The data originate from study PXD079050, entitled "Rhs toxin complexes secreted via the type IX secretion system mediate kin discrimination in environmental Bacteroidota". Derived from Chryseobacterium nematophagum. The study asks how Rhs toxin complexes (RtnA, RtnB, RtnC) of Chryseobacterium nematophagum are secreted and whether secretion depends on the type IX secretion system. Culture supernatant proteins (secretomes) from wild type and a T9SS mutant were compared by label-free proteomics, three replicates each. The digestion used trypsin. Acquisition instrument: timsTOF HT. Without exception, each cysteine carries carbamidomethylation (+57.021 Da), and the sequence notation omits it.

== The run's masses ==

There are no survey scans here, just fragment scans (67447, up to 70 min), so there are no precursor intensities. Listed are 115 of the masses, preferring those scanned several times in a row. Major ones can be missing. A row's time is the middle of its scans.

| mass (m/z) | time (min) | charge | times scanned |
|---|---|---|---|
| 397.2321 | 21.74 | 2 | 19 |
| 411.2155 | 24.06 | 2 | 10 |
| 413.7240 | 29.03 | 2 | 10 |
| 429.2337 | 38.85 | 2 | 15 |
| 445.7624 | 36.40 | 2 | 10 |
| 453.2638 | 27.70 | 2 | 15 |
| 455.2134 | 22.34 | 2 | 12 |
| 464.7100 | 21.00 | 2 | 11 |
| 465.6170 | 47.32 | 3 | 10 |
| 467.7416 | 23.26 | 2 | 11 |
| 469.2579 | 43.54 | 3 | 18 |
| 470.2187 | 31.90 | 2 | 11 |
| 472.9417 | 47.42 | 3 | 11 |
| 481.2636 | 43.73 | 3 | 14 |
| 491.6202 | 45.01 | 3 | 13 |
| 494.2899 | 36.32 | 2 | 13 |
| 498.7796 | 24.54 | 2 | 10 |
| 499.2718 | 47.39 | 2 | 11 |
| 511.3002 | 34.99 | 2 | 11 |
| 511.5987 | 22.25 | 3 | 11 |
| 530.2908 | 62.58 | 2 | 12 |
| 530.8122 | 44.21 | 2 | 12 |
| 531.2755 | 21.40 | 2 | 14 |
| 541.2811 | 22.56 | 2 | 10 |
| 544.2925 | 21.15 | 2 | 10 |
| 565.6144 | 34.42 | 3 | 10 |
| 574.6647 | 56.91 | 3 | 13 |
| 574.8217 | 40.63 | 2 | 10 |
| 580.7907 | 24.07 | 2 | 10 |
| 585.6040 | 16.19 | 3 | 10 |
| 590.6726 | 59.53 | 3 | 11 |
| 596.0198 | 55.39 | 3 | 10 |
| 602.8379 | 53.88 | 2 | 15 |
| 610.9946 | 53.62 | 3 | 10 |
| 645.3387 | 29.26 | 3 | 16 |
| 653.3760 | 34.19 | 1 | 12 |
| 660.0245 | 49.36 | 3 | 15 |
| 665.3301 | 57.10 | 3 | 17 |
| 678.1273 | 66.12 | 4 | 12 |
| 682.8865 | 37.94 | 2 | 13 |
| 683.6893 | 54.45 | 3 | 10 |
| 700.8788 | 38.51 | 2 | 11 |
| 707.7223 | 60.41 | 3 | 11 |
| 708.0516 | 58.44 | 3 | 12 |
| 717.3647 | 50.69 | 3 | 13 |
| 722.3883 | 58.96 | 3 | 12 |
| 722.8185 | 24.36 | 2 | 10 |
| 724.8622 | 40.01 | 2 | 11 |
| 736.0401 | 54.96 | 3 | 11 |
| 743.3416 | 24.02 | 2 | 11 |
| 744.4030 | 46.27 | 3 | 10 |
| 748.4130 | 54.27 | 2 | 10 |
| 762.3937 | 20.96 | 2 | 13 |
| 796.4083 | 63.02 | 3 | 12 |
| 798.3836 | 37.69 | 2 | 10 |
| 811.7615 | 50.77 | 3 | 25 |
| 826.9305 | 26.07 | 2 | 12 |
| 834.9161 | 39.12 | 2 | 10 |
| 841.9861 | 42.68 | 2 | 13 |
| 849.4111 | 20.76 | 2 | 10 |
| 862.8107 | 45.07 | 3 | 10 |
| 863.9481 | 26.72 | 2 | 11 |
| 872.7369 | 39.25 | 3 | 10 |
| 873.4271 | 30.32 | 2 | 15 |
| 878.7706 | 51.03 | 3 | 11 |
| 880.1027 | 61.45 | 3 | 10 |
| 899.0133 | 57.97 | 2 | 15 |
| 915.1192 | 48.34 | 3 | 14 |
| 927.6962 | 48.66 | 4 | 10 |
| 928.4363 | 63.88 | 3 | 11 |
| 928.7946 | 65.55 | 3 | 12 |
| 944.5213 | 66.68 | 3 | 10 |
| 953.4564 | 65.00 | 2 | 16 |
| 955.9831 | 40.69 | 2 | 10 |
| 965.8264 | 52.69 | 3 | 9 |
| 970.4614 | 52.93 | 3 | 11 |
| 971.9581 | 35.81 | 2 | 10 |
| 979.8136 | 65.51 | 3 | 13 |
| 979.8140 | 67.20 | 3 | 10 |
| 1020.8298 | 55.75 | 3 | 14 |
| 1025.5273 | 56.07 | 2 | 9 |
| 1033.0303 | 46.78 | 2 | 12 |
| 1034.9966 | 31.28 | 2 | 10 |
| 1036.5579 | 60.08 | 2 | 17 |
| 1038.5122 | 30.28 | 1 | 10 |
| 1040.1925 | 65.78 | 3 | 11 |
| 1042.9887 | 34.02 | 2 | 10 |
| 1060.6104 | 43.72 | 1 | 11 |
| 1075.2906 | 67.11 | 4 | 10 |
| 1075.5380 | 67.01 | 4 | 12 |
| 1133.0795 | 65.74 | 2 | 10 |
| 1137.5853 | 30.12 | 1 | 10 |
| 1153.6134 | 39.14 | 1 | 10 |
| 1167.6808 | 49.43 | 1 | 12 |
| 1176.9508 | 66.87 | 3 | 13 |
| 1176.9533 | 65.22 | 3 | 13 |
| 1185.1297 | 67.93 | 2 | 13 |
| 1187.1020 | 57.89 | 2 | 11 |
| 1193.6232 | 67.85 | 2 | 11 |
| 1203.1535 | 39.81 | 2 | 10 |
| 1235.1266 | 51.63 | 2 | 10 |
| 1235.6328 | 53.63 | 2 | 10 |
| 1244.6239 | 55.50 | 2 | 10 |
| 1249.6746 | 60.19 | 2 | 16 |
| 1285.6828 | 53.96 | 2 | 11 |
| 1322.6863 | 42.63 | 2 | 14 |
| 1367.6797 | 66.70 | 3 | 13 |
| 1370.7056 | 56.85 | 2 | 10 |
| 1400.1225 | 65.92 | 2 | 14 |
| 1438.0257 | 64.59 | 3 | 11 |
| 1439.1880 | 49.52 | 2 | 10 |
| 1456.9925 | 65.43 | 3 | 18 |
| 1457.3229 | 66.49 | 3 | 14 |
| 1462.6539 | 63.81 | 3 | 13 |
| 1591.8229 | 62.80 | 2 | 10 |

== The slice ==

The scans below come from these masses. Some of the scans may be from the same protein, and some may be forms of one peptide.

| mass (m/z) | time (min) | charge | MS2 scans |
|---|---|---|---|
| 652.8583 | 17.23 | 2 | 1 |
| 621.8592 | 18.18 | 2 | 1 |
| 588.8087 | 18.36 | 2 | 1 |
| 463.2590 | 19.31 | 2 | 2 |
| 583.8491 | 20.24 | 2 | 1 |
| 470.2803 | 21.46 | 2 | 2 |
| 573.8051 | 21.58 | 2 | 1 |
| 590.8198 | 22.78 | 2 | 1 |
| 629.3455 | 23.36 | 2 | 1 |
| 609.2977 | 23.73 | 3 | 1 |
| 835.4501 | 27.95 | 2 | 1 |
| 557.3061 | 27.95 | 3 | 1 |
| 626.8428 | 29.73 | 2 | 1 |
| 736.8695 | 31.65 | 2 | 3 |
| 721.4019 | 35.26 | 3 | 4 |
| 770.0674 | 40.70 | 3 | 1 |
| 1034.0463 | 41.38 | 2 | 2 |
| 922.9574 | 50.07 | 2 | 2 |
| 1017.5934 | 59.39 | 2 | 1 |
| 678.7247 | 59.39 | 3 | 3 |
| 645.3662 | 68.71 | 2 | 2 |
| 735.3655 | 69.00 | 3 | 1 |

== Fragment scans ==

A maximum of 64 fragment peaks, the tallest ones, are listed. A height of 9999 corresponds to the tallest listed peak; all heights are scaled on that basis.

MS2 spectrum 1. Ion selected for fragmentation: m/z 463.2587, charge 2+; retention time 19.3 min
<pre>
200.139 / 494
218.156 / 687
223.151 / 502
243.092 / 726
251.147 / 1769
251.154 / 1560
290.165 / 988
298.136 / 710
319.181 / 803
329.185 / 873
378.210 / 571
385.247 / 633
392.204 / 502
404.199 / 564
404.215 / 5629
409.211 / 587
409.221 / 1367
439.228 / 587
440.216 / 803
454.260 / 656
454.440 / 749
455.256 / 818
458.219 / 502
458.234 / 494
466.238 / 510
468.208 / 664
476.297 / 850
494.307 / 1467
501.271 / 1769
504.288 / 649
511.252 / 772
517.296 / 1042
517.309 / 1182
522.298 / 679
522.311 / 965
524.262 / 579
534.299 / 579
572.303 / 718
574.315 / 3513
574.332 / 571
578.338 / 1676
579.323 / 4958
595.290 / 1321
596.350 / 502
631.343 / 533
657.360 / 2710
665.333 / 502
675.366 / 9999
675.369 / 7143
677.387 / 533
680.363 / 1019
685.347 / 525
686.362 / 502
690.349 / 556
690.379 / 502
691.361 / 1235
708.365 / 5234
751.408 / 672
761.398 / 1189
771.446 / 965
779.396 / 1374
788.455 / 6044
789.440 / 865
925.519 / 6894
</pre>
Annotated peaks:
200.139,y2-H2O
223.151,a2
251.147,b2
290.165,b6^2+
329.185,y3-H2O
404.215,y4
409.221,b4
454.260,p-H2O^2+
494.307,a5
504.288,b5-H2O
517.296,y5
522.298,b5
574.315,y6
579.323,b6
657.360,y7-H2O
675.366,y7
690.349,b7-H2O
708.365,b7
751.408,a8
761.398,b8-H2O
779.396,b8
788.455,y8
Possible identities:
1. HLTGIGEAK (prob. 0.99)
Source protein: Chaperone protein HtpG (htpG, A0A3M7L7I2)

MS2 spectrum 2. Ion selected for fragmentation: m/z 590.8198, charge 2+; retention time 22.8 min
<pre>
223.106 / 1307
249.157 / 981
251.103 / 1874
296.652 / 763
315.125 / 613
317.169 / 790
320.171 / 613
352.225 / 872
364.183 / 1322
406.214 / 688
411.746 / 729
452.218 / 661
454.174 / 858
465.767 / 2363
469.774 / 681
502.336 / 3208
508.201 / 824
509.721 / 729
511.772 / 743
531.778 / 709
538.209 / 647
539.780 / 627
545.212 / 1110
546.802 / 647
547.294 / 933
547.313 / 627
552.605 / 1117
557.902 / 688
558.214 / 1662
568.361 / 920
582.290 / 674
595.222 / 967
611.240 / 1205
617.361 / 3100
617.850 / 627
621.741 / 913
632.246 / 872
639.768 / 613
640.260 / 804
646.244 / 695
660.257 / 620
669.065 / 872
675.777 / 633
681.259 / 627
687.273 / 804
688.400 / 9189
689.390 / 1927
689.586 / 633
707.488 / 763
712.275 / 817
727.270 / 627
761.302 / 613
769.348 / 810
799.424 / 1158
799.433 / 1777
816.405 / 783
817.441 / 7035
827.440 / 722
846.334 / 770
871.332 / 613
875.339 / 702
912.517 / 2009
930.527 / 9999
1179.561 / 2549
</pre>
Annotated peaks:
223.106,a2
251.103,b2
364.183,b3
465.767,y9^2+
502.336,y5
547.294,y10^2+
617.361,y6
688.400,y7
799.433,y8-H2O
817.441,y8
912.517,y9-H2O
930.527,y9
Possible identities:
1. SYLQ[Deamidated]ADGAVKK (prob. 0.99)
Source protein: Chaperone protein HtpG (htpG, A0A3M7L7I2)

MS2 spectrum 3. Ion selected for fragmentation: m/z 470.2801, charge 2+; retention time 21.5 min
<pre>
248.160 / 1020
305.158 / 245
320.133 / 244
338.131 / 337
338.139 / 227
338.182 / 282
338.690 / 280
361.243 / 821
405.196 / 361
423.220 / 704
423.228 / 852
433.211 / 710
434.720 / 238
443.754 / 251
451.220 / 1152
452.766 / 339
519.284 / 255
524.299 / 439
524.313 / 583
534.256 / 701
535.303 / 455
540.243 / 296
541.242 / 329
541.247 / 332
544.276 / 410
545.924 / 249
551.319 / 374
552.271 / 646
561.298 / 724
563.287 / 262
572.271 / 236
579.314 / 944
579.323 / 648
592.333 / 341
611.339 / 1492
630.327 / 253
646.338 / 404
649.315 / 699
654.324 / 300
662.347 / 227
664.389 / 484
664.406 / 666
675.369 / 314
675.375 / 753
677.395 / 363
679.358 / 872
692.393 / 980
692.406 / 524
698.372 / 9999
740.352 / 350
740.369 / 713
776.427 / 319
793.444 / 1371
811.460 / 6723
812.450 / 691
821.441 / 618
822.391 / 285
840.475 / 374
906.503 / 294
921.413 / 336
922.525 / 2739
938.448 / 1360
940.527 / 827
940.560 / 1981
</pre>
Annotated peaks:
248.160,y2
361.243,y3
451.220,internal-ISSY
524.313,y4
551.319,a5
561.298,b5-H2O
579.314,b5
611.339,y5
664.406,a6
675.369,b6-NH3
692.393,b6
698.372,y6
776.427,b7-NH3
793.444,b7
811.460,y7
Possible identities:
1. KISSYITK (prob. 0.99)
Source protein: Chaperone protein HtpG (htpG, A0A3M7L7I2)

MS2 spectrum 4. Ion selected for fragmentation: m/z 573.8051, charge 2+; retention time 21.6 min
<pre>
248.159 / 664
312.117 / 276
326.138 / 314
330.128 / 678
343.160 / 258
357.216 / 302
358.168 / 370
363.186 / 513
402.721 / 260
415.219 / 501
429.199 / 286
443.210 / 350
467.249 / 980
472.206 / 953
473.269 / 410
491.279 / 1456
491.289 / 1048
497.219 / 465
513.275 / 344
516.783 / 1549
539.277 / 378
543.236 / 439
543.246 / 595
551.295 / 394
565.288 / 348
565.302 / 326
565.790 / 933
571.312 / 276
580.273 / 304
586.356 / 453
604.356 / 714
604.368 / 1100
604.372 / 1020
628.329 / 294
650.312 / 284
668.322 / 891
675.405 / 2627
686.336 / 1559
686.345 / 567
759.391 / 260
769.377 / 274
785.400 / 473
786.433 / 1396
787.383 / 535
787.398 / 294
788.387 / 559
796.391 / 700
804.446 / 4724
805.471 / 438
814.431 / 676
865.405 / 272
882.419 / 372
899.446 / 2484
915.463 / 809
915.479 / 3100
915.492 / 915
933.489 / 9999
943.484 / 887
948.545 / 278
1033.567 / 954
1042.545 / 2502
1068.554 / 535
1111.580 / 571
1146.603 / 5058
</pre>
Annotated peaks:
248.159,y2
312.117,internal-EEA-H2O
326.138,b3-NH3
330.128,internal-EEA
343.160,b3
357.216,internal-IKD
363.186,y3
402.721,y7^2+
429.199,internal-VEEA
443.210,internal-EEAI
467.249,y8^2+
472.206,b4
473.269,y4-H2O
491.279,y4
516.783,y9^2+
543.236,b5
565.288,p-NH3^2+
586.356,y5-H2O
604.368,y5
675.405,y6
786.433,y7-H2O
804.446,y7
882.419,b8-NH3
899.446,b8
915.479,y8-H2O
933.489,y8
1146.603,p
Possible identities:
1. NVEEAIKDTK (prob. 0.99)
Source protein: Chaperone protein HtpG (htpG, A0A3M7L7I2)

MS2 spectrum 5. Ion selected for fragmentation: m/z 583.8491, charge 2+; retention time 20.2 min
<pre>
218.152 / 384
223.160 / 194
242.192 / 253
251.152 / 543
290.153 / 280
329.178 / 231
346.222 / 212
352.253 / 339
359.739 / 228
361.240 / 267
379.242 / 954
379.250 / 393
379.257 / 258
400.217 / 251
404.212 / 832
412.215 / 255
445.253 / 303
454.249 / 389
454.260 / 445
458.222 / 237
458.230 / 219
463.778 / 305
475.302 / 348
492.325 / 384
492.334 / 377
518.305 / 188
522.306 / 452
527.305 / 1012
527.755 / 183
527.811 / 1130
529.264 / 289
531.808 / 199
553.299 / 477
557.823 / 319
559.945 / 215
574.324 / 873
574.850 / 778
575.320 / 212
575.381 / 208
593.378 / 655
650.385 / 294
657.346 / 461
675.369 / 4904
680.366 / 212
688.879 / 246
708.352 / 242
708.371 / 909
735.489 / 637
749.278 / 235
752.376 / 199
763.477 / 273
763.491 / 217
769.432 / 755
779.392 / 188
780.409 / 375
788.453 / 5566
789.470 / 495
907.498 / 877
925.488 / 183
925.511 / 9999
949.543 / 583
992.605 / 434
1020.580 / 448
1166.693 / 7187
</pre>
Against scan 1, the neutral mass is about 241.18 Da heavier. Recurring here: scan 1's y4, y6, y7 and y8. Shifted by that mass: scan 1's b2 to 492.325 (b4 here), b5 to 763.477 (b7 here), b7 to 949.543 (b9 here), b8 to 1020.580 (b10 here).
Annotated peaks:
218.152,y2
251.152,internal-HL
329.178,y3-H2O
361.240,b3-H2O
379.242,b3
404.212,y4
454.249,y9-H2O^2+
475.302,b4-NH3
492.325,b4
518.305,y10-H2O^2+
527.305,y10^2+
527.811,y10^2+ iso1
574.324,y6
574.850,p-H2O^2+
593.378,b5
650.385,b6
657.346,y7-H2O
675.369,y7
735.489,a7
763.477,b7
788.453,y8
907.498,y9-H2O
925.511,y9
949.543,b9
1020.580,b10
1166.693,p
Possible identities:
1. LKHLTGIGEAK (prob. 0.99)
Source protein: Chaperone protein HtpG (htpG, A0A3M7L7I2)

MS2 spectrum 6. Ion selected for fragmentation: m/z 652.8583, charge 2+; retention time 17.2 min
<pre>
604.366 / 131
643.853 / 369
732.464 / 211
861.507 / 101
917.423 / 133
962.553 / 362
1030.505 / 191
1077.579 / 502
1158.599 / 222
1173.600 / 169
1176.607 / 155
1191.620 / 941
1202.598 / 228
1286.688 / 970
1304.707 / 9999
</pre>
Annotated peaks:
604.366,y5
643.853,p-H2O^2+
732.464,y6
861.507,y7
917.423,b8
962.553,y8
1030.505,b9
1077.579,y9
1158.599,b10
1191.620,y10
1304.707,p
Possible identities:
1. LNDTEKESLKK (prob. 0.99)
Source protein: Chaperone protein HtpG (htpG, A0A3M7L7I2)

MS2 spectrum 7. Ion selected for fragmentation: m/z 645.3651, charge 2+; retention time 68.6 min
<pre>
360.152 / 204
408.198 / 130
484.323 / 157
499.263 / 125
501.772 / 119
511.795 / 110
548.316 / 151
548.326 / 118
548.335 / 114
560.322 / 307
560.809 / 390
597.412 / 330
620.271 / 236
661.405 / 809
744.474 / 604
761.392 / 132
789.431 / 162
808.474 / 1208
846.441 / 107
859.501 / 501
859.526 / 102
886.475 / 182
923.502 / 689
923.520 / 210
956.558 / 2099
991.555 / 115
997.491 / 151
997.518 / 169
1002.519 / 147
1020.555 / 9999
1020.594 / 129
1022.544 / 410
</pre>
Annotated peaks:
360.152,internal-PDF
408.198,internal-FLM[Oxidation]
484.323,y4-CH4SO
501.772,y8-H2O^2+
548.326,y4
597.412,y5-CH4SO
620.271,internal-PDFLM[Oxidation]
661.405,y5
744.474,y6-CH4SO
808.474,y6
859.501,y7-CH4SO
923.502,y7
956.558,y8-CH4SO
1020.555,y8
Possible identities:
1. GIVPDFLM[Oxidation]LLR (prob. 0.99)
Source protein: Chaperone protein HtpG (htpG, A0A3M7L7I2)

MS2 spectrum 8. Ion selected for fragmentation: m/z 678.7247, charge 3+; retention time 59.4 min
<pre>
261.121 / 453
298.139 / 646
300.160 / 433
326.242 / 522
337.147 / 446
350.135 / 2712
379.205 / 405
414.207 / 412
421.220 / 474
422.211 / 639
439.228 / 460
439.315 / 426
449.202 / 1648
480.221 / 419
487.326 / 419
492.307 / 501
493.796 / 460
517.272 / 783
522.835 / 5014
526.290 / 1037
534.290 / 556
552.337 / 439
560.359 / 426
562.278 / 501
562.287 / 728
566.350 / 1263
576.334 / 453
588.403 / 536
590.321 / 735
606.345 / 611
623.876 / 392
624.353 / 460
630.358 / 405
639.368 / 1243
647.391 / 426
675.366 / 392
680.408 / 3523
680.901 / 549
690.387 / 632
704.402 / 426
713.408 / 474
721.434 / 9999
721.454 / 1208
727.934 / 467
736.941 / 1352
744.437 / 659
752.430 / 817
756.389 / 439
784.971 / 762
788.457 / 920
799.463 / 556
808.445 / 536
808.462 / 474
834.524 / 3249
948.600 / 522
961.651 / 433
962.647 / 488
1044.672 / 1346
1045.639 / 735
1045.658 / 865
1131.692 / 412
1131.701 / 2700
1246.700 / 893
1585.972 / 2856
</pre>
Annotated peaks:
326.242,internal-VLL
350.135,b3
449.202,b4
487.326,y4
522.835,y9^2+
534.290,a5
562.287,b5
566.350,y10^2+
675.366,b6
680.408,y12^2+
704.402,y6-NH3
721.434,y6
727.934,y13-H2O^2+
736.941,y13^2+
784.971,y14-NH3^2+
788.457,b7
834.524,y7
1044.672,y9
1131.692,y10
1246.700,y11
1585.972,y14
Possible identities:
1. GYEVLLLDSPIIPHVIQK (prob. 0.99)
Source protein: Chaperone protein HtpG (htpG, A0A3M7L7I2)

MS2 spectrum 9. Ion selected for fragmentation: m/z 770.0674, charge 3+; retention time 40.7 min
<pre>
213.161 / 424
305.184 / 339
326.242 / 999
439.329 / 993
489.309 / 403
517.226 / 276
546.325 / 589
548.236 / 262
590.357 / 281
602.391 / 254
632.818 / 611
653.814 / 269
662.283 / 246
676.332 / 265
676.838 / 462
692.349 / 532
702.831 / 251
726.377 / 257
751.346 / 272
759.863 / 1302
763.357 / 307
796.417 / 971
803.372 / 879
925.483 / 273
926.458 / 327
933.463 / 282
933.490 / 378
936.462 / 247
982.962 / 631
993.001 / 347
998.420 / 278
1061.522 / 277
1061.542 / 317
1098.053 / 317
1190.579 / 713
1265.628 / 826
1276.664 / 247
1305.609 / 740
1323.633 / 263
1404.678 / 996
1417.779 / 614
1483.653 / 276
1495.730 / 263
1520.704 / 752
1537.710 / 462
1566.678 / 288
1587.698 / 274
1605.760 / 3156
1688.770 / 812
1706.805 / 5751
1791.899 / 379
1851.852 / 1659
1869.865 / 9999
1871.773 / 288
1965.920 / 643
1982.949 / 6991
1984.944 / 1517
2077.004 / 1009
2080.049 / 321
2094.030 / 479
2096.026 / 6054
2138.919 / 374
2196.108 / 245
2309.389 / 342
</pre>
Annotated peaks:
213.161,b2
305.184,y3
326.242,b3
439.329,b4
489.309,internal-VILY
546.325,y5
602.391,b5
702.831,y12^2+
751.346,y13-NH3^2+
759.863,y13^2+
796.417,y7
803.372,y14^2+
933.490,y8
982.962,y17-H2O^2+
1061.542,y9
1098.053,y19^2+
1190.579,y10
1305.609,y11
1404.678,y12
1495.730,b13-NH3
1605.760,y14
1688.770,y15-H2O
1706.805,y15
1851.852,y16-H2O
1869.865,y16
1965.920,y17-NH3
1982.949,y17
2096.026,y18
Possible identities:
1. LVILYTSNVDEQHSYIQSAK (prob. 0.99)
Source protein: Chaperone protein HtpG (htpG, A0A3M7L7I2)

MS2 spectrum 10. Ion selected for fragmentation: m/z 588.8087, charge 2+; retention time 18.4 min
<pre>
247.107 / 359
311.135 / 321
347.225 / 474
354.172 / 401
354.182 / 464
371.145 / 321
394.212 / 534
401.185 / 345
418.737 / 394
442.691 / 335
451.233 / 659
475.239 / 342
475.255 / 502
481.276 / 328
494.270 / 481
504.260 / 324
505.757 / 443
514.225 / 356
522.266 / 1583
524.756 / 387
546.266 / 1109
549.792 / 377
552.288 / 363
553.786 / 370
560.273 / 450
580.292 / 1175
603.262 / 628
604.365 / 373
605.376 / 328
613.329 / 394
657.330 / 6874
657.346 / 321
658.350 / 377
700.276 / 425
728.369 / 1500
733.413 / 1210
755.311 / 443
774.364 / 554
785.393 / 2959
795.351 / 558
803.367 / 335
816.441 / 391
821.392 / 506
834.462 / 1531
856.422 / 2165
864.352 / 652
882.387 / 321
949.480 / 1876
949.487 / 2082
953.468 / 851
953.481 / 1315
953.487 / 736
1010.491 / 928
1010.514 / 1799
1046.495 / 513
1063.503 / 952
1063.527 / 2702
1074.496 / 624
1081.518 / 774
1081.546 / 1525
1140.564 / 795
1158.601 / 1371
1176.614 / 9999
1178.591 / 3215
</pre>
Relative to scan 6, this peptide measures about 128.10 Da lighter. Shifted by that mass: scan 6's y6 to 604.365 (y5 here), y7 to 733.413 (y6 here), y8 to 834.462 (y7 here), y9 to 949.487 (y8 here), y10 to 1063.527 (y9 here).
Annotated peaks:
347.225,y3
475.239,y8^2+
580.292,p-NH3^2+
604.365,y5
733.413,y6
816.441,y7-H2O
834.462,y7
949.487,y8
1046.495,y9-NH3
1063.527,y9
1176.614,p
Possible identities:
1. LNDTEKESLK (prob. 0.99)
Source protein: Chaperone protein HtpG (htpG, A0A3M7L7I2)

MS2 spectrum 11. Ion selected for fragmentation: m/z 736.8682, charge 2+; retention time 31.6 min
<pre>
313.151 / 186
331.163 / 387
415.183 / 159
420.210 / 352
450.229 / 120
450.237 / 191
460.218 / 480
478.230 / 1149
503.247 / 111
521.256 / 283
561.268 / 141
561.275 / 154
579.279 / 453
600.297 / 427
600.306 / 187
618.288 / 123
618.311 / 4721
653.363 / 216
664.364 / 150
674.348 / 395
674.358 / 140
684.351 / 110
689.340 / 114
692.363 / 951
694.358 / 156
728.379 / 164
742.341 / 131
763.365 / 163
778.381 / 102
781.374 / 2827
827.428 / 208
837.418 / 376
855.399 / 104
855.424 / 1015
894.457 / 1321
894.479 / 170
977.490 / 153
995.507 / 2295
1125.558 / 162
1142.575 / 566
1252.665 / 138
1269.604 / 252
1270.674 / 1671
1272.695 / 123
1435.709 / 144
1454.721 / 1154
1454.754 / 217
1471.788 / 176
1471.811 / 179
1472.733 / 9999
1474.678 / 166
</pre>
Annotated peaks:
313.151,b3-H2O
331.163,b3
415.183,internal-PTTD
420.210,y4
450.237,a4
460.218,b4-H2O
478.230,b4
503.247,y5-H2O
521.256,y5
561.268,b5-H2O
579.279,b5
600.297,y6-H2O
618.311,y6
664.364,a6
674.348,b6-H2O
684.351,y12-H2O^2+
692.363,b6
763.365,y7-H2O
781.374,y7
827.428,a7
837.418,b7-H2O
855.424,b7
894.457,y8
977.490,y9-H2O
995.507,y9
1125.558,y10-NH3
1142.575,y10
1252.665,y11-H2O
1269.604,b11
1270.674,y11
1472.733,p
Possible identities:
1. SDKFTLYPTTDGK (prob. 0.99)
Source protein: Chaperone protein HtpG (htpG, A0A3M7L7I2)

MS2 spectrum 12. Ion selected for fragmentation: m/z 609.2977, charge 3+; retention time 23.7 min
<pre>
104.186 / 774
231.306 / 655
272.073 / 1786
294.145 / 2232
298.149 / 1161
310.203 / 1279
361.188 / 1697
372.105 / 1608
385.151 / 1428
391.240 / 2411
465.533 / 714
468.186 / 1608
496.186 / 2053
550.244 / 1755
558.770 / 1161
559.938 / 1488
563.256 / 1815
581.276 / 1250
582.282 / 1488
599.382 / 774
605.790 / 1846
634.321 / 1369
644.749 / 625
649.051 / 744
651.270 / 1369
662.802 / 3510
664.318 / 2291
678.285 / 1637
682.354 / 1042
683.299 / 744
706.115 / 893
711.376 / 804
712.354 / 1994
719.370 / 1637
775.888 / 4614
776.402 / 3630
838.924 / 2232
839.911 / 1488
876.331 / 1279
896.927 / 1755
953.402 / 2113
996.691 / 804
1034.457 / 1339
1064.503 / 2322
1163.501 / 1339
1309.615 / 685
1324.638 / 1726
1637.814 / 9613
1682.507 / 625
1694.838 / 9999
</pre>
Annotated peaks:
605.790,y9^2+
662.802,y10^2+
664.318,y5-H2O
682.354,y5
775.888,y12^2+
838.924,y14-H2O^2+
1064.503,y8-NH3
1324.638,y10
1637.814,y13
1694.838,y14
Possible identities:
1. MGSLINENREDYEKK (prob. 0.90)
Source protein: Chaperone protein HtpG (htpG, A0A3M7L7I2)

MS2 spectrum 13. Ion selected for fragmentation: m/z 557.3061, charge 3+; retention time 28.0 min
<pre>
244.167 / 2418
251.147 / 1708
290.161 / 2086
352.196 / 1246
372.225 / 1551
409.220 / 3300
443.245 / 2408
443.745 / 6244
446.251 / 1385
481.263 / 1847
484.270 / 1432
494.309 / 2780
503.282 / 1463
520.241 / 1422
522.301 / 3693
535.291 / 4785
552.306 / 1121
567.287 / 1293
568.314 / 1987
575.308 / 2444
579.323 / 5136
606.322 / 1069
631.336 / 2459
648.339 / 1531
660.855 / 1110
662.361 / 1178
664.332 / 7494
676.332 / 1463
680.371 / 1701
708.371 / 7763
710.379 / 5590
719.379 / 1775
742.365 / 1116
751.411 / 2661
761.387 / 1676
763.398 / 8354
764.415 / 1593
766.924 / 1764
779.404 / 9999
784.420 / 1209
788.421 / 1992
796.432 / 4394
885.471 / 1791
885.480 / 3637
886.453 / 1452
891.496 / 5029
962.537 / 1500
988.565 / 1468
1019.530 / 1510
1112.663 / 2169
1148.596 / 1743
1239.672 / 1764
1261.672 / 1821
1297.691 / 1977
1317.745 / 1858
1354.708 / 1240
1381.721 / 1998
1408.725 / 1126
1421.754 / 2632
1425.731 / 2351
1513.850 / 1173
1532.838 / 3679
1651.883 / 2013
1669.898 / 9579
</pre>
Compared with scan 1, the neutral mass is about 744.39 Da heavier. Shared peaks include scan 1's b2, b4, b5, b6, b6^2+, b7 and b8. Shifted by that mass: scan 1's y4 to 1148.596 (y11 here), y5 to 1261.672 (y12 here), y8 to 1532.838 (y15 here).
Annotated peaks:
244.167,y2
251.147,b2
290.161,b6^2+
352.196,b3
372.225,y4
409.220,b4
446.251,y8^2+
494.309,a5
522.301,b5
535.291,y5
568.314,b11^2+
579.323,b6
631.336,y12^2+
664.332,y6
680.371,a7
708.371,b7
710.379,y14^2+
751.411,a8
761.387,b8-H2O
763.398,y7
766.924,y15^2+
779.404,b8
891.496,y8
962.537,y9
988.565,b10-H2O
1148.596,y11
1261.672,y12
1408.725,b14-H2O
1532.838,y15
1669.898,p
Possible identities:
1. HLTGIGEAKVEYGAPK (prob. 0.99)
Source protein: Chaperone protein HtpG (htpG, A0A3M7L7I2)

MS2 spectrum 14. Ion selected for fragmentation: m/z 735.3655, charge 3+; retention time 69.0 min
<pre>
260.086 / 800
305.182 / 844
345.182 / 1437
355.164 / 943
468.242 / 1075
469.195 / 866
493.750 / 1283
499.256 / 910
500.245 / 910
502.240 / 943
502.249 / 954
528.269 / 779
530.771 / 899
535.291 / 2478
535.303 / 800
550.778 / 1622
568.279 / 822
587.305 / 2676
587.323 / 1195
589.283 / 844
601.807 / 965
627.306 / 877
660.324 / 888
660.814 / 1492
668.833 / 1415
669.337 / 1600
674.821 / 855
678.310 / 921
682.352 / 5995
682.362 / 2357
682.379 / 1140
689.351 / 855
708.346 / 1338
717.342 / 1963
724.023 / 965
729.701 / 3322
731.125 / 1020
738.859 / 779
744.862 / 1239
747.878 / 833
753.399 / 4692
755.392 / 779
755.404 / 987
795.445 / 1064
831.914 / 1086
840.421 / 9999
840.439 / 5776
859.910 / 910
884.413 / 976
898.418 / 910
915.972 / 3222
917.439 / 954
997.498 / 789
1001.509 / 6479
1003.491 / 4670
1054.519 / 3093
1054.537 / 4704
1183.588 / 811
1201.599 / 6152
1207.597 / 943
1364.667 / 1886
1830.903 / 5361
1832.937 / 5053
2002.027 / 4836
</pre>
Annotated peaks:
260.086,b3
305.182,y3
355.164,b4-H2O
468.242,b5-H2O
499.256,b10^2+
502.249,y9^2+
535.291,y5
682.362,y6
689.351,y13^2+
717.342,b14-H2O^2+
729.701,p-NH3^3+
753.399,y7
840.421,y8
859.910,y16^2+
884.413,b9
997.498,b10
1001.509,y19^2+
1003.491,y9
1054.537,b11
1183.588,b12-H2O
1201.599,b12
1207.597,y11
1364.667,b13
2002.027,y19
Possible identities:
1. DSGIIGHFGLGFYSAFMVASK (prob. 0.99)
Source protein: Chaperone protein HtpG (htpG, A0A3M7L7I2)

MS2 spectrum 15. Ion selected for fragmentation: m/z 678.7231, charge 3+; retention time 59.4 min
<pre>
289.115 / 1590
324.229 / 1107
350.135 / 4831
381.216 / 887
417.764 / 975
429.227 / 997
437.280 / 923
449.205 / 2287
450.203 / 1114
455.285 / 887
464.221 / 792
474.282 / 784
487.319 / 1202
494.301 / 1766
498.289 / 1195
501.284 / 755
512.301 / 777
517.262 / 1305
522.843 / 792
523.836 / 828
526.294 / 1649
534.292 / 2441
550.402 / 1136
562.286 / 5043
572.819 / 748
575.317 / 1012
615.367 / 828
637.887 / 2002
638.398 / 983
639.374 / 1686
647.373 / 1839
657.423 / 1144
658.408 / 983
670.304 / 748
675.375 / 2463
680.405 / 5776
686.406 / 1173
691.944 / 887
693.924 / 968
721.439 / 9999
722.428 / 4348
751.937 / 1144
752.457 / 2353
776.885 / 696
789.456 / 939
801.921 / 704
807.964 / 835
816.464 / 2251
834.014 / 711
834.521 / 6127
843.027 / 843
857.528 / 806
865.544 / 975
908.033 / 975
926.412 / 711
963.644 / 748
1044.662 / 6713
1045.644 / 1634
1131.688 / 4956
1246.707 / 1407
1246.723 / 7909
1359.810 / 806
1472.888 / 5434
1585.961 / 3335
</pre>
Same precursor as scan 8 and at about the same time. The peaks in common include scan 8's y4, y6, y7, y9, y10, y11, y12^2+ and y14.
Annotated peaks:
324.229,internal-PII
350.135,b3
417.764,y7^2+
449.205,b4
455.285,internal-EVLL
487.319,y4
534.292,a5
562.286,b5
675.375,b6
680.405,y12^2+
721.439,y6
834.014,y15-H2O^2+
834.521,y7
843.027,y15^2+
1044.662,y9
1131.688,y10
1246.723,y11
1359.810,y12
1472.888,y13
1585.961,y14
Possible identities:
1. GYEVLLLDSPIIPHVIQK (prob. 0.99)
Source protein: Chaperone protein HtpG (htpG, A0A3M7L7I2)

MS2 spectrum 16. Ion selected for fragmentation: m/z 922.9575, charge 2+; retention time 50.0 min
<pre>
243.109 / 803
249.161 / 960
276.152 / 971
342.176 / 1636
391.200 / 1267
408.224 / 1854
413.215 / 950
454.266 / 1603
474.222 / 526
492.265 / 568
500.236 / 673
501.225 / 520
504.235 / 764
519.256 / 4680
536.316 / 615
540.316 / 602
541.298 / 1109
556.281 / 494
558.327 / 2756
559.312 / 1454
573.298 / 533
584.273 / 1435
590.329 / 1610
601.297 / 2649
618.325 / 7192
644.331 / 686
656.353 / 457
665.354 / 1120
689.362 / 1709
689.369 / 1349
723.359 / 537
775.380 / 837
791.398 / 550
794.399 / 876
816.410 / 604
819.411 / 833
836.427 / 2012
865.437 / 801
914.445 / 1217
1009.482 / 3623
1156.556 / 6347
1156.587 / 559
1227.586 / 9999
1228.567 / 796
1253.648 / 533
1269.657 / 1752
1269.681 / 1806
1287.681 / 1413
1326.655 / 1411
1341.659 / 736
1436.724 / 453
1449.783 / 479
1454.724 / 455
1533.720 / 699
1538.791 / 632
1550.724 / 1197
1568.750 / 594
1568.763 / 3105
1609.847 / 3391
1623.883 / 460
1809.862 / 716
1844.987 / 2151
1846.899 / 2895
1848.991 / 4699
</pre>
Annotated peaks:
243.109,internal-NQ
249.161,a2
276.152,y2
342.176,internal-NQV
391.200,b3
413.215,internal-NQVA
519.256,b4
536.316,y4
590.329,a5
601.297,b5-NH3
618.325,b5
665.354,y5
689.362,b6
794.399,y6
819.411,b7-NH3
836.427,b7
865.437,y7
914.445,p-NH3^2+
1009.482,y9
1156.556,y10
1227.586,y11
1326.655,y12
1436.724,y13-H2O
1454.724,y13
1550.724,y14-H2O
1568.763,y14
Possible identities:
1. YINQVAFSGAEEFLEK (prob. 0.99)
Source protein: Chaperone protein HtpG (htpG, A0A3M7L7I2)

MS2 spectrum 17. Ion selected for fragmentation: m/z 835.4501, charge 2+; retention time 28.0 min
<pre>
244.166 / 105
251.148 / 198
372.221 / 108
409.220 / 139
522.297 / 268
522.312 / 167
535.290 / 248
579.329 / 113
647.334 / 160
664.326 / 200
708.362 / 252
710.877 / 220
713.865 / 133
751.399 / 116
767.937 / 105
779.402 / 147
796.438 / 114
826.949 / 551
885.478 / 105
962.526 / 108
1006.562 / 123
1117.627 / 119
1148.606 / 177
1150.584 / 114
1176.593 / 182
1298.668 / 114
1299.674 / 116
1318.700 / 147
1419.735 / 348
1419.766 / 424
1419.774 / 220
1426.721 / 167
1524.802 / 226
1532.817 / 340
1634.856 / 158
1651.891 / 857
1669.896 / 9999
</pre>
Same neutral mass as scan 13, at another charge and at about the same time. Shared peaks include scan 13's b8, y2, y4, y5, y6, y9, y11 and y15.
Annotated peaks:
244.166,y2
251.148,b2
372.221,y4
409.220,b4
522.297,b5
535.290,y5
579.329,b6
664.326,y6
708.362,b7
713.865,b14^2+
779.402,b8
962.526,y9
1006.562,b10
1148.606,y11
1298.668,b12
1299.674,b12 iso1
1318.700,y13
1419.735,y14
1426.721,b14
1532.817,y15
Possible identities:
1. HLTGIGEAKVEYGAPK (prob. 0.99)
Source protein: Chaperone protein HtpG (htpG, A0A3M7L7I2)

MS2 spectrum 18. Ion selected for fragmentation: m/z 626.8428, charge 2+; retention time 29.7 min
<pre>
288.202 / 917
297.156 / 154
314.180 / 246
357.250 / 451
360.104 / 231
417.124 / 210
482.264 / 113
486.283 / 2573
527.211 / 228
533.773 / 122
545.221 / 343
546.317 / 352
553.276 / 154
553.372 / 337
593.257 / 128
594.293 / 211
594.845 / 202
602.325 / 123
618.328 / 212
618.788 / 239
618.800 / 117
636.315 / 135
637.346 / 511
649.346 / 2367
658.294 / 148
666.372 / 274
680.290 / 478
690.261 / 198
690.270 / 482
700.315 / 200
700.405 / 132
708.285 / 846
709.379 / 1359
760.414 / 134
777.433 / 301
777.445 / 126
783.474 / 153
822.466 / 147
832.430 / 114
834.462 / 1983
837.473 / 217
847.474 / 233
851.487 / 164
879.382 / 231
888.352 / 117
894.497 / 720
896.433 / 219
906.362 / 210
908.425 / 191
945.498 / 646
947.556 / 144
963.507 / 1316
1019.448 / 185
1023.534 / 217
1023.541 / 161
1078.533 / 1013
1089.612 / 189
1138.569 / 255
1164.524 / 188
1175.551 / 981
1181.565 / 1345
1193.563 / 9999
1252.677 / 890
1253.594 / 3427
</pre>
Annotated peaks:
357.250,y3
553.276,b4
553.372,y5
594.845,p-CH4SO^2+
618.328,p-NH3^2+
636.315,b5-CH4SO
700.315,b5
700.405,y6
783.474,y7-CH4SO
832.430,b7-CH4SO
847.474,y7
896.433,b7
1089.612,y9
1252.677,p
Possible identities:
1. YNKFM[Oxidation]PVPIK (prob. 0.90)
Source protein: Chaperone protein HtpG (htpG, A0A3M7L7I2)

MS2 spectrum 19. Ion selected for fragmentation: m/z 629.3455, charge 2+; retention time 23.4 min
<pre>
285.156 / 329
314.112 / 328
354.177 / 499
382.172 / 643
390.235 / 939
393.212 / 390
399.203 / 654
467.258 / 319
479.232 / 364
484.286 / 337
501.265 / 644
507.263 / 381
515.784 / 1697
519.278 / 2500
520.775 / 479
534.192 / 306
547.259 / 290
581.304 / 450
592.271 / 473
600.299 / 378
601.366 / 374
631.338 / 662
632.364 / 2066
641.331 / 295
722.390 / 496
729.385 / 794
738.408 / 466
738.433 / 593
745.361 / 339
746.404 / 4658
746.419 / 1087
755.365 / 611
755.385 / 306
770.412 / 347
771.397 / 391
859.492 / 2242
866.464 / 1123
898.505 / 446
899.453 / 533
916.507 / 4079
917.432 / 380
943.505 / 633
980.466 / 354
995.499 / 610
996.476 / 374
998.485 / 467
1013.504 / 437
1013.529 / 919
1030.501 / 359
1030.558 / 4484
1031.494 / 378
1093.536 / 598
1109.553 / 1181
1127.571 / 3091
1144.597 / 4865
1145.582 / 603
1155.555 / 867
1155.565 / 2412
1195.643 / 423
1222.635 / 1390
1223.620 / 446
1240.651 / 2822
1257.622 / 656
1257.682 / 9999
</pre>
Annotated peaks:
285.156,internal-NGL
382.172,b4-NH3
390.235,y3
399.203,b4
501.265,y4-H2O
507.263,y9-NH3^2+
515.784,y9^2+
519.278,y4
632.364,y5
722.390,b7-NH3
729.385,y6-NH3
746.404,y6
859.492,y7
898.505,y8-H2O
916.507,y8
1013.529,y9-NH3
1030.558,y9
1127.571,y10-NH3
1144.597,y10
1257.682,p
Possible identities:
1. LNNGLNIEKDK (prob. 0.99)
Source protein: Chaperone protein HtpG (htpG, A0A3M7L7I2)

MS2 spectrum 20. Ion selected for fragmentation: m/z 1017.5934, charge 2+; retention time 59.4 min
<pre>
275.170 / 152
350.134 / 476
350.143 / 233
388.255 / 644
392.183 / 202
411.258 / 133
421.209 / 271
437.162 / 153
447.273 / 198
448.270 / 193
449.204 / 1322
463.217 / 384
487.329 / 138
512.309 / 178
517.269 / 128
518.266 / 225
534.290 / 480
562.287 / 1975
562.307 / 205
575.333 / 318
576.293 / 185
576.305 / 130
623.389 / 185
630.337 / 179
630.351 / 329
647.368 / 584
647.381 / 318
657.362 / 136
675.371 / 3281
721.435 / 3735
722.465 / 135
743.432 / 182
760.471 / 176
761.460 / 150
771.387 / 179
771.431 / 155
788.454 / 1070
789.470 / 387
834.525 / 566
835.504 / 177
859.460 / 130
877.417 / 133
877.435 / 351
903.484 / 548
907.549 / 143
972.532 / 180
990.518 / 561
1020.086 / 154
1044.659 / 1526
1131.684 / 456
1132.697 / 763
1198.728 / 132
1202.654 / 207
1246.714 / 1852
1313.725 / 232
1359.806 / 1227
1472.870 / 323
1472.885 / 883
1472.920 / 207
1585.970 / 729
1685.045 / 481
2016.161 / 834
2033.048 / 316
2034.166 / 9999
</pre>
The same neutral mass as scan 8, at another charge and at about the same time. Shared peaks include scan 8's b7, y4, y6, y7, y9, y10, y11 and y14.
Annotated peaks:
275.170,y2
350.134,b3
388.255,y3
392.183,internal-YEV
411.258,internal-SPII
421.209,a4
447.273,internal-IPHV
449.204,b4
487.329,y4
534.290,a5
562.287,b5
575.333,internal-PHVIQ
647.381,a6
657.362,b6-H2O
675.371,b6
721.435,y6
788.454,b7
834.525,y7
903.484,b8
907.549,y16^2+
990.518,b9
1044.659,y9
1131.684,y10
1246.714,y11
1313.725,b12
1359.806,y12
1472.885,y13
1585.970,y14
1685.045,y15
2034.166,p
Possible identities:
1. GYEVLLLDSPIIPHVIQK (prob. 0.99)
Source protein: Chaperone protein HtpG (htpG, A0A3M7L7I2)

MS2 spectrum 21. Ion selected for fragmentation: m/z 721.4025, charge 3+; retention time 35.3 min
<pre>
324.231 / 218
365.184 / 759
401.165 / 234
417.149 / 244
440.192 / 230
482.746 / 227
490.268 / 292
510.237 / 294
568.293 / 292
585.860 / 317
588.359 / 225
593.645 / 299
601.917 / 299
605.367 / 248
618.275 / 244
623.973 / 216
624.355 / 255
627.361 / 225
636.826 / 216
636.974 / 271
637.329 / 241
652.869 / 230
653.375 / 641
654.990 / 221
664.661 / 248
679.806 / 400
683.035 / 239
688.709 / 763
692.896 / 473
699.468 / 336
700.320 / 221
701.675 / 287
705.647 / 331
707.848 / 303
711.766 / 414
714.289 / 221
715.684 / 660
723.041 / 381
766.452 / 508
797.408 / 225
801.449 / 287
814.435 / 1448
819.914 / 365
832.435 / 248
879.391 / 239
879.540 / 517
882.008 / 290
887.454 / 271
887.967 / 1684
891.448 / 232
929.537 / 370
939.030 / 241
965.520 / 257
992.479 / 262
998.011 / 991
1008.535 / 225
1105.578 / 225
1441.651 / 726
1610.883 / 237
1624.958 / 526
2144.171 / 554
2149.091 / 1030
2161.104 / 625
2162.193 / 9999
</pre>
Annotated peaks:
401.165,b4
585.860,y10^2+
801.449,y7
879.391,b8
929.537,y8
939.030,y16^2+
992.479,b9
1008.535,b18^2+
1105.578,b10
1624.958,y14
2162.193,p
Possible identities:
1. VDADHINNLIKKDEPIISK (prob. 0.90)
Source protein: Chaperone protein HtpG (htpG, A0A3M7L7I2)

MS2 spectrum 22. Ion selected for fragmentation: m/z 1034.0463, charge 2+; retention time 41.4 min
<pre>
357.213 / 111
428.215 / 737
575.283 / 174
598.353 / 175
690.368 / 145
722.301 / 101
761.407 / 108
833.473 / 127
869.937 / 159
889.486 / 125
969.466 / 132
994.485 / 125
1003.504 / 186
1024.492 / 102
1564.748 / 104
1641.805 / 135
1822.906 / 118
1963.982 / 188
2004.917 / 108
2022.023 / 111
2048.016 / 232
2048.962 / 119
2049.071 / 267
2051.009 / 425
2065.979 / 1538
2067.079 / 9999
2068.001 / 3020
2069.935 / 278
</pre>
Annotated peaks:
357.213,b3
598.353,b5
690.368,y6
761.407,b6
889.486,b7
1003.504,b8
2067.079,p
Possible identities:
1. DKIQLYQNQVFVTDEVK (prob. 0.90)
Source protein: Chaperone protein HtpG (htpG, A0A3M7L7I2)

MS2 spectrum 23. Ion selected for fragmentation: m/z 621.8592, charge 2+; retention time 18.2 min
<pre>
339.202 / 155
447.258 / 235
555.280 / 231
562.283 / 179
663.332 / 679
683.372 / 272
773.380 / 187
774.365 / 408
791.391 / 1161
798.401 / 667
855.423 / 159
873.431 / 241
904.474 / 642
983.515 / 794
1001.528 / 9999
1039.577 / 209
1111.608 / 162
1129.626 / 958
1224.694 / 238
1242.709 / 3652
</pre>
Annotated peaks:
339.202,internal-PLQ
447.258,y4
555.280,internal-PLQTD
562.283,y5
663.332,y6
683.372,internal-PLQTDK
773.380,y7-H2O
774.365,y7-NH3
791.391,y7
904.474,y8
983.515,y9-H2O
1001.528,y9
1039.577,b9
1111.608,y10-H2O
1129.626,y10
1242.709,p
Possible identities:
1. LKPLQTDKDGK (prob. 0.99)
Source protein: Chaperone protein HtpG (htpG, A0A3M7L7I2)

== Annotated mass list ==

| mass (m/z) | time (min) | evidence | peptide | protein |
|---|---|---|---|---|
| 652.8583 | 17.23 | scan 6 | LNDTEKESLKK | htpG |
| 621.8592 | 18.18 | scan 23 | LKPLQTDKDGK | htpG |
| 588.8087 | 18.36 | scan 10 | LNDTEKESLK | htpG |
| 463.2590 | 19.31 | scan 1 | HLTGIGEAK | htpG |
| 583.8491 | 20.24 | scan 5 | LKHLTGIGEAK | htpG |
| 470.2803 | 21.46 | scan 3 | KISSYITK | htpG |
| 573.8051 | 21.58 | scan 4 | NVEEAIKDTK | htpG |
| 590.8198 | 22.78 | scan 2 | SYLQ[Deamidated]ADGAVKK | htpG |
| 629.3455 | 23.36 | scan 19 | LNNGLNIEKDK | htpG |
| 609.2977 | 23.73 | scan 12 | MGSLINENREDYEKK | htpG |
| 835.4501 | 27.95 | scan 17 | HLTGIGEAKVEYGAPK | htpG |
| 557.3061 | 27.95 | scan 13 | HLTGIGEAKVEYGAPK | htpG |
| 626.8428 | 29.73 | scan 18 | YNKFM[Oxidation]PVPIK | htpG |
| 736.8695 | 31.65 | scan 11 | SDKFTLYPTTDGK | htpG |
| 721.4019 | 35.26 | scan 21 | VDADHINNLIKKDEPIISK | htpG |
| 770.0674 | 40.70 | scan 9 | LVILYTSNVDEQHSYIQSAK | htpG |
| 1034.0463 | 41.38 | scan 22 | DKIQLYQNQVFVTDEVK | htpG |
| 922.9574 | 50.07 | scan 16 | YINQVAFSGAEEFLEK | htpG |
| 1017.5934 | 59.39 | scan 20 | GYEVLLLDSPIIPHVIQK | htpG |
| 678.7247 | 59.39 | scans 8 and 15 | GYEVLLLDSPIIPHVIQK | htpG |
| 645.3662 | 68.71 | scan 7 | GIVPDFLM[Oxidation]LLR | htpG |
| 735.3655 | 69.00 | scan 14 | DSGIIGHFGLGFYSAFMVASK | htpG |

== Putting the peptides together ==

- Scans 1, 2, 3, 4, 5, 6, 7, 8, 9, 10, 11, 12, 13, 14, 15, 16, 17, 18, 19, 20, 21, 22 and 23: 20 peptides of Chaperone protein HtpG (htpG, A0A3M7L7I2). These scans cover residues 43-60, 89-104, 111-131, 194-203, 289-325, 340-357, 363-377, 399-411, 422-452, 455-472 and 485-524 of its 630 residues.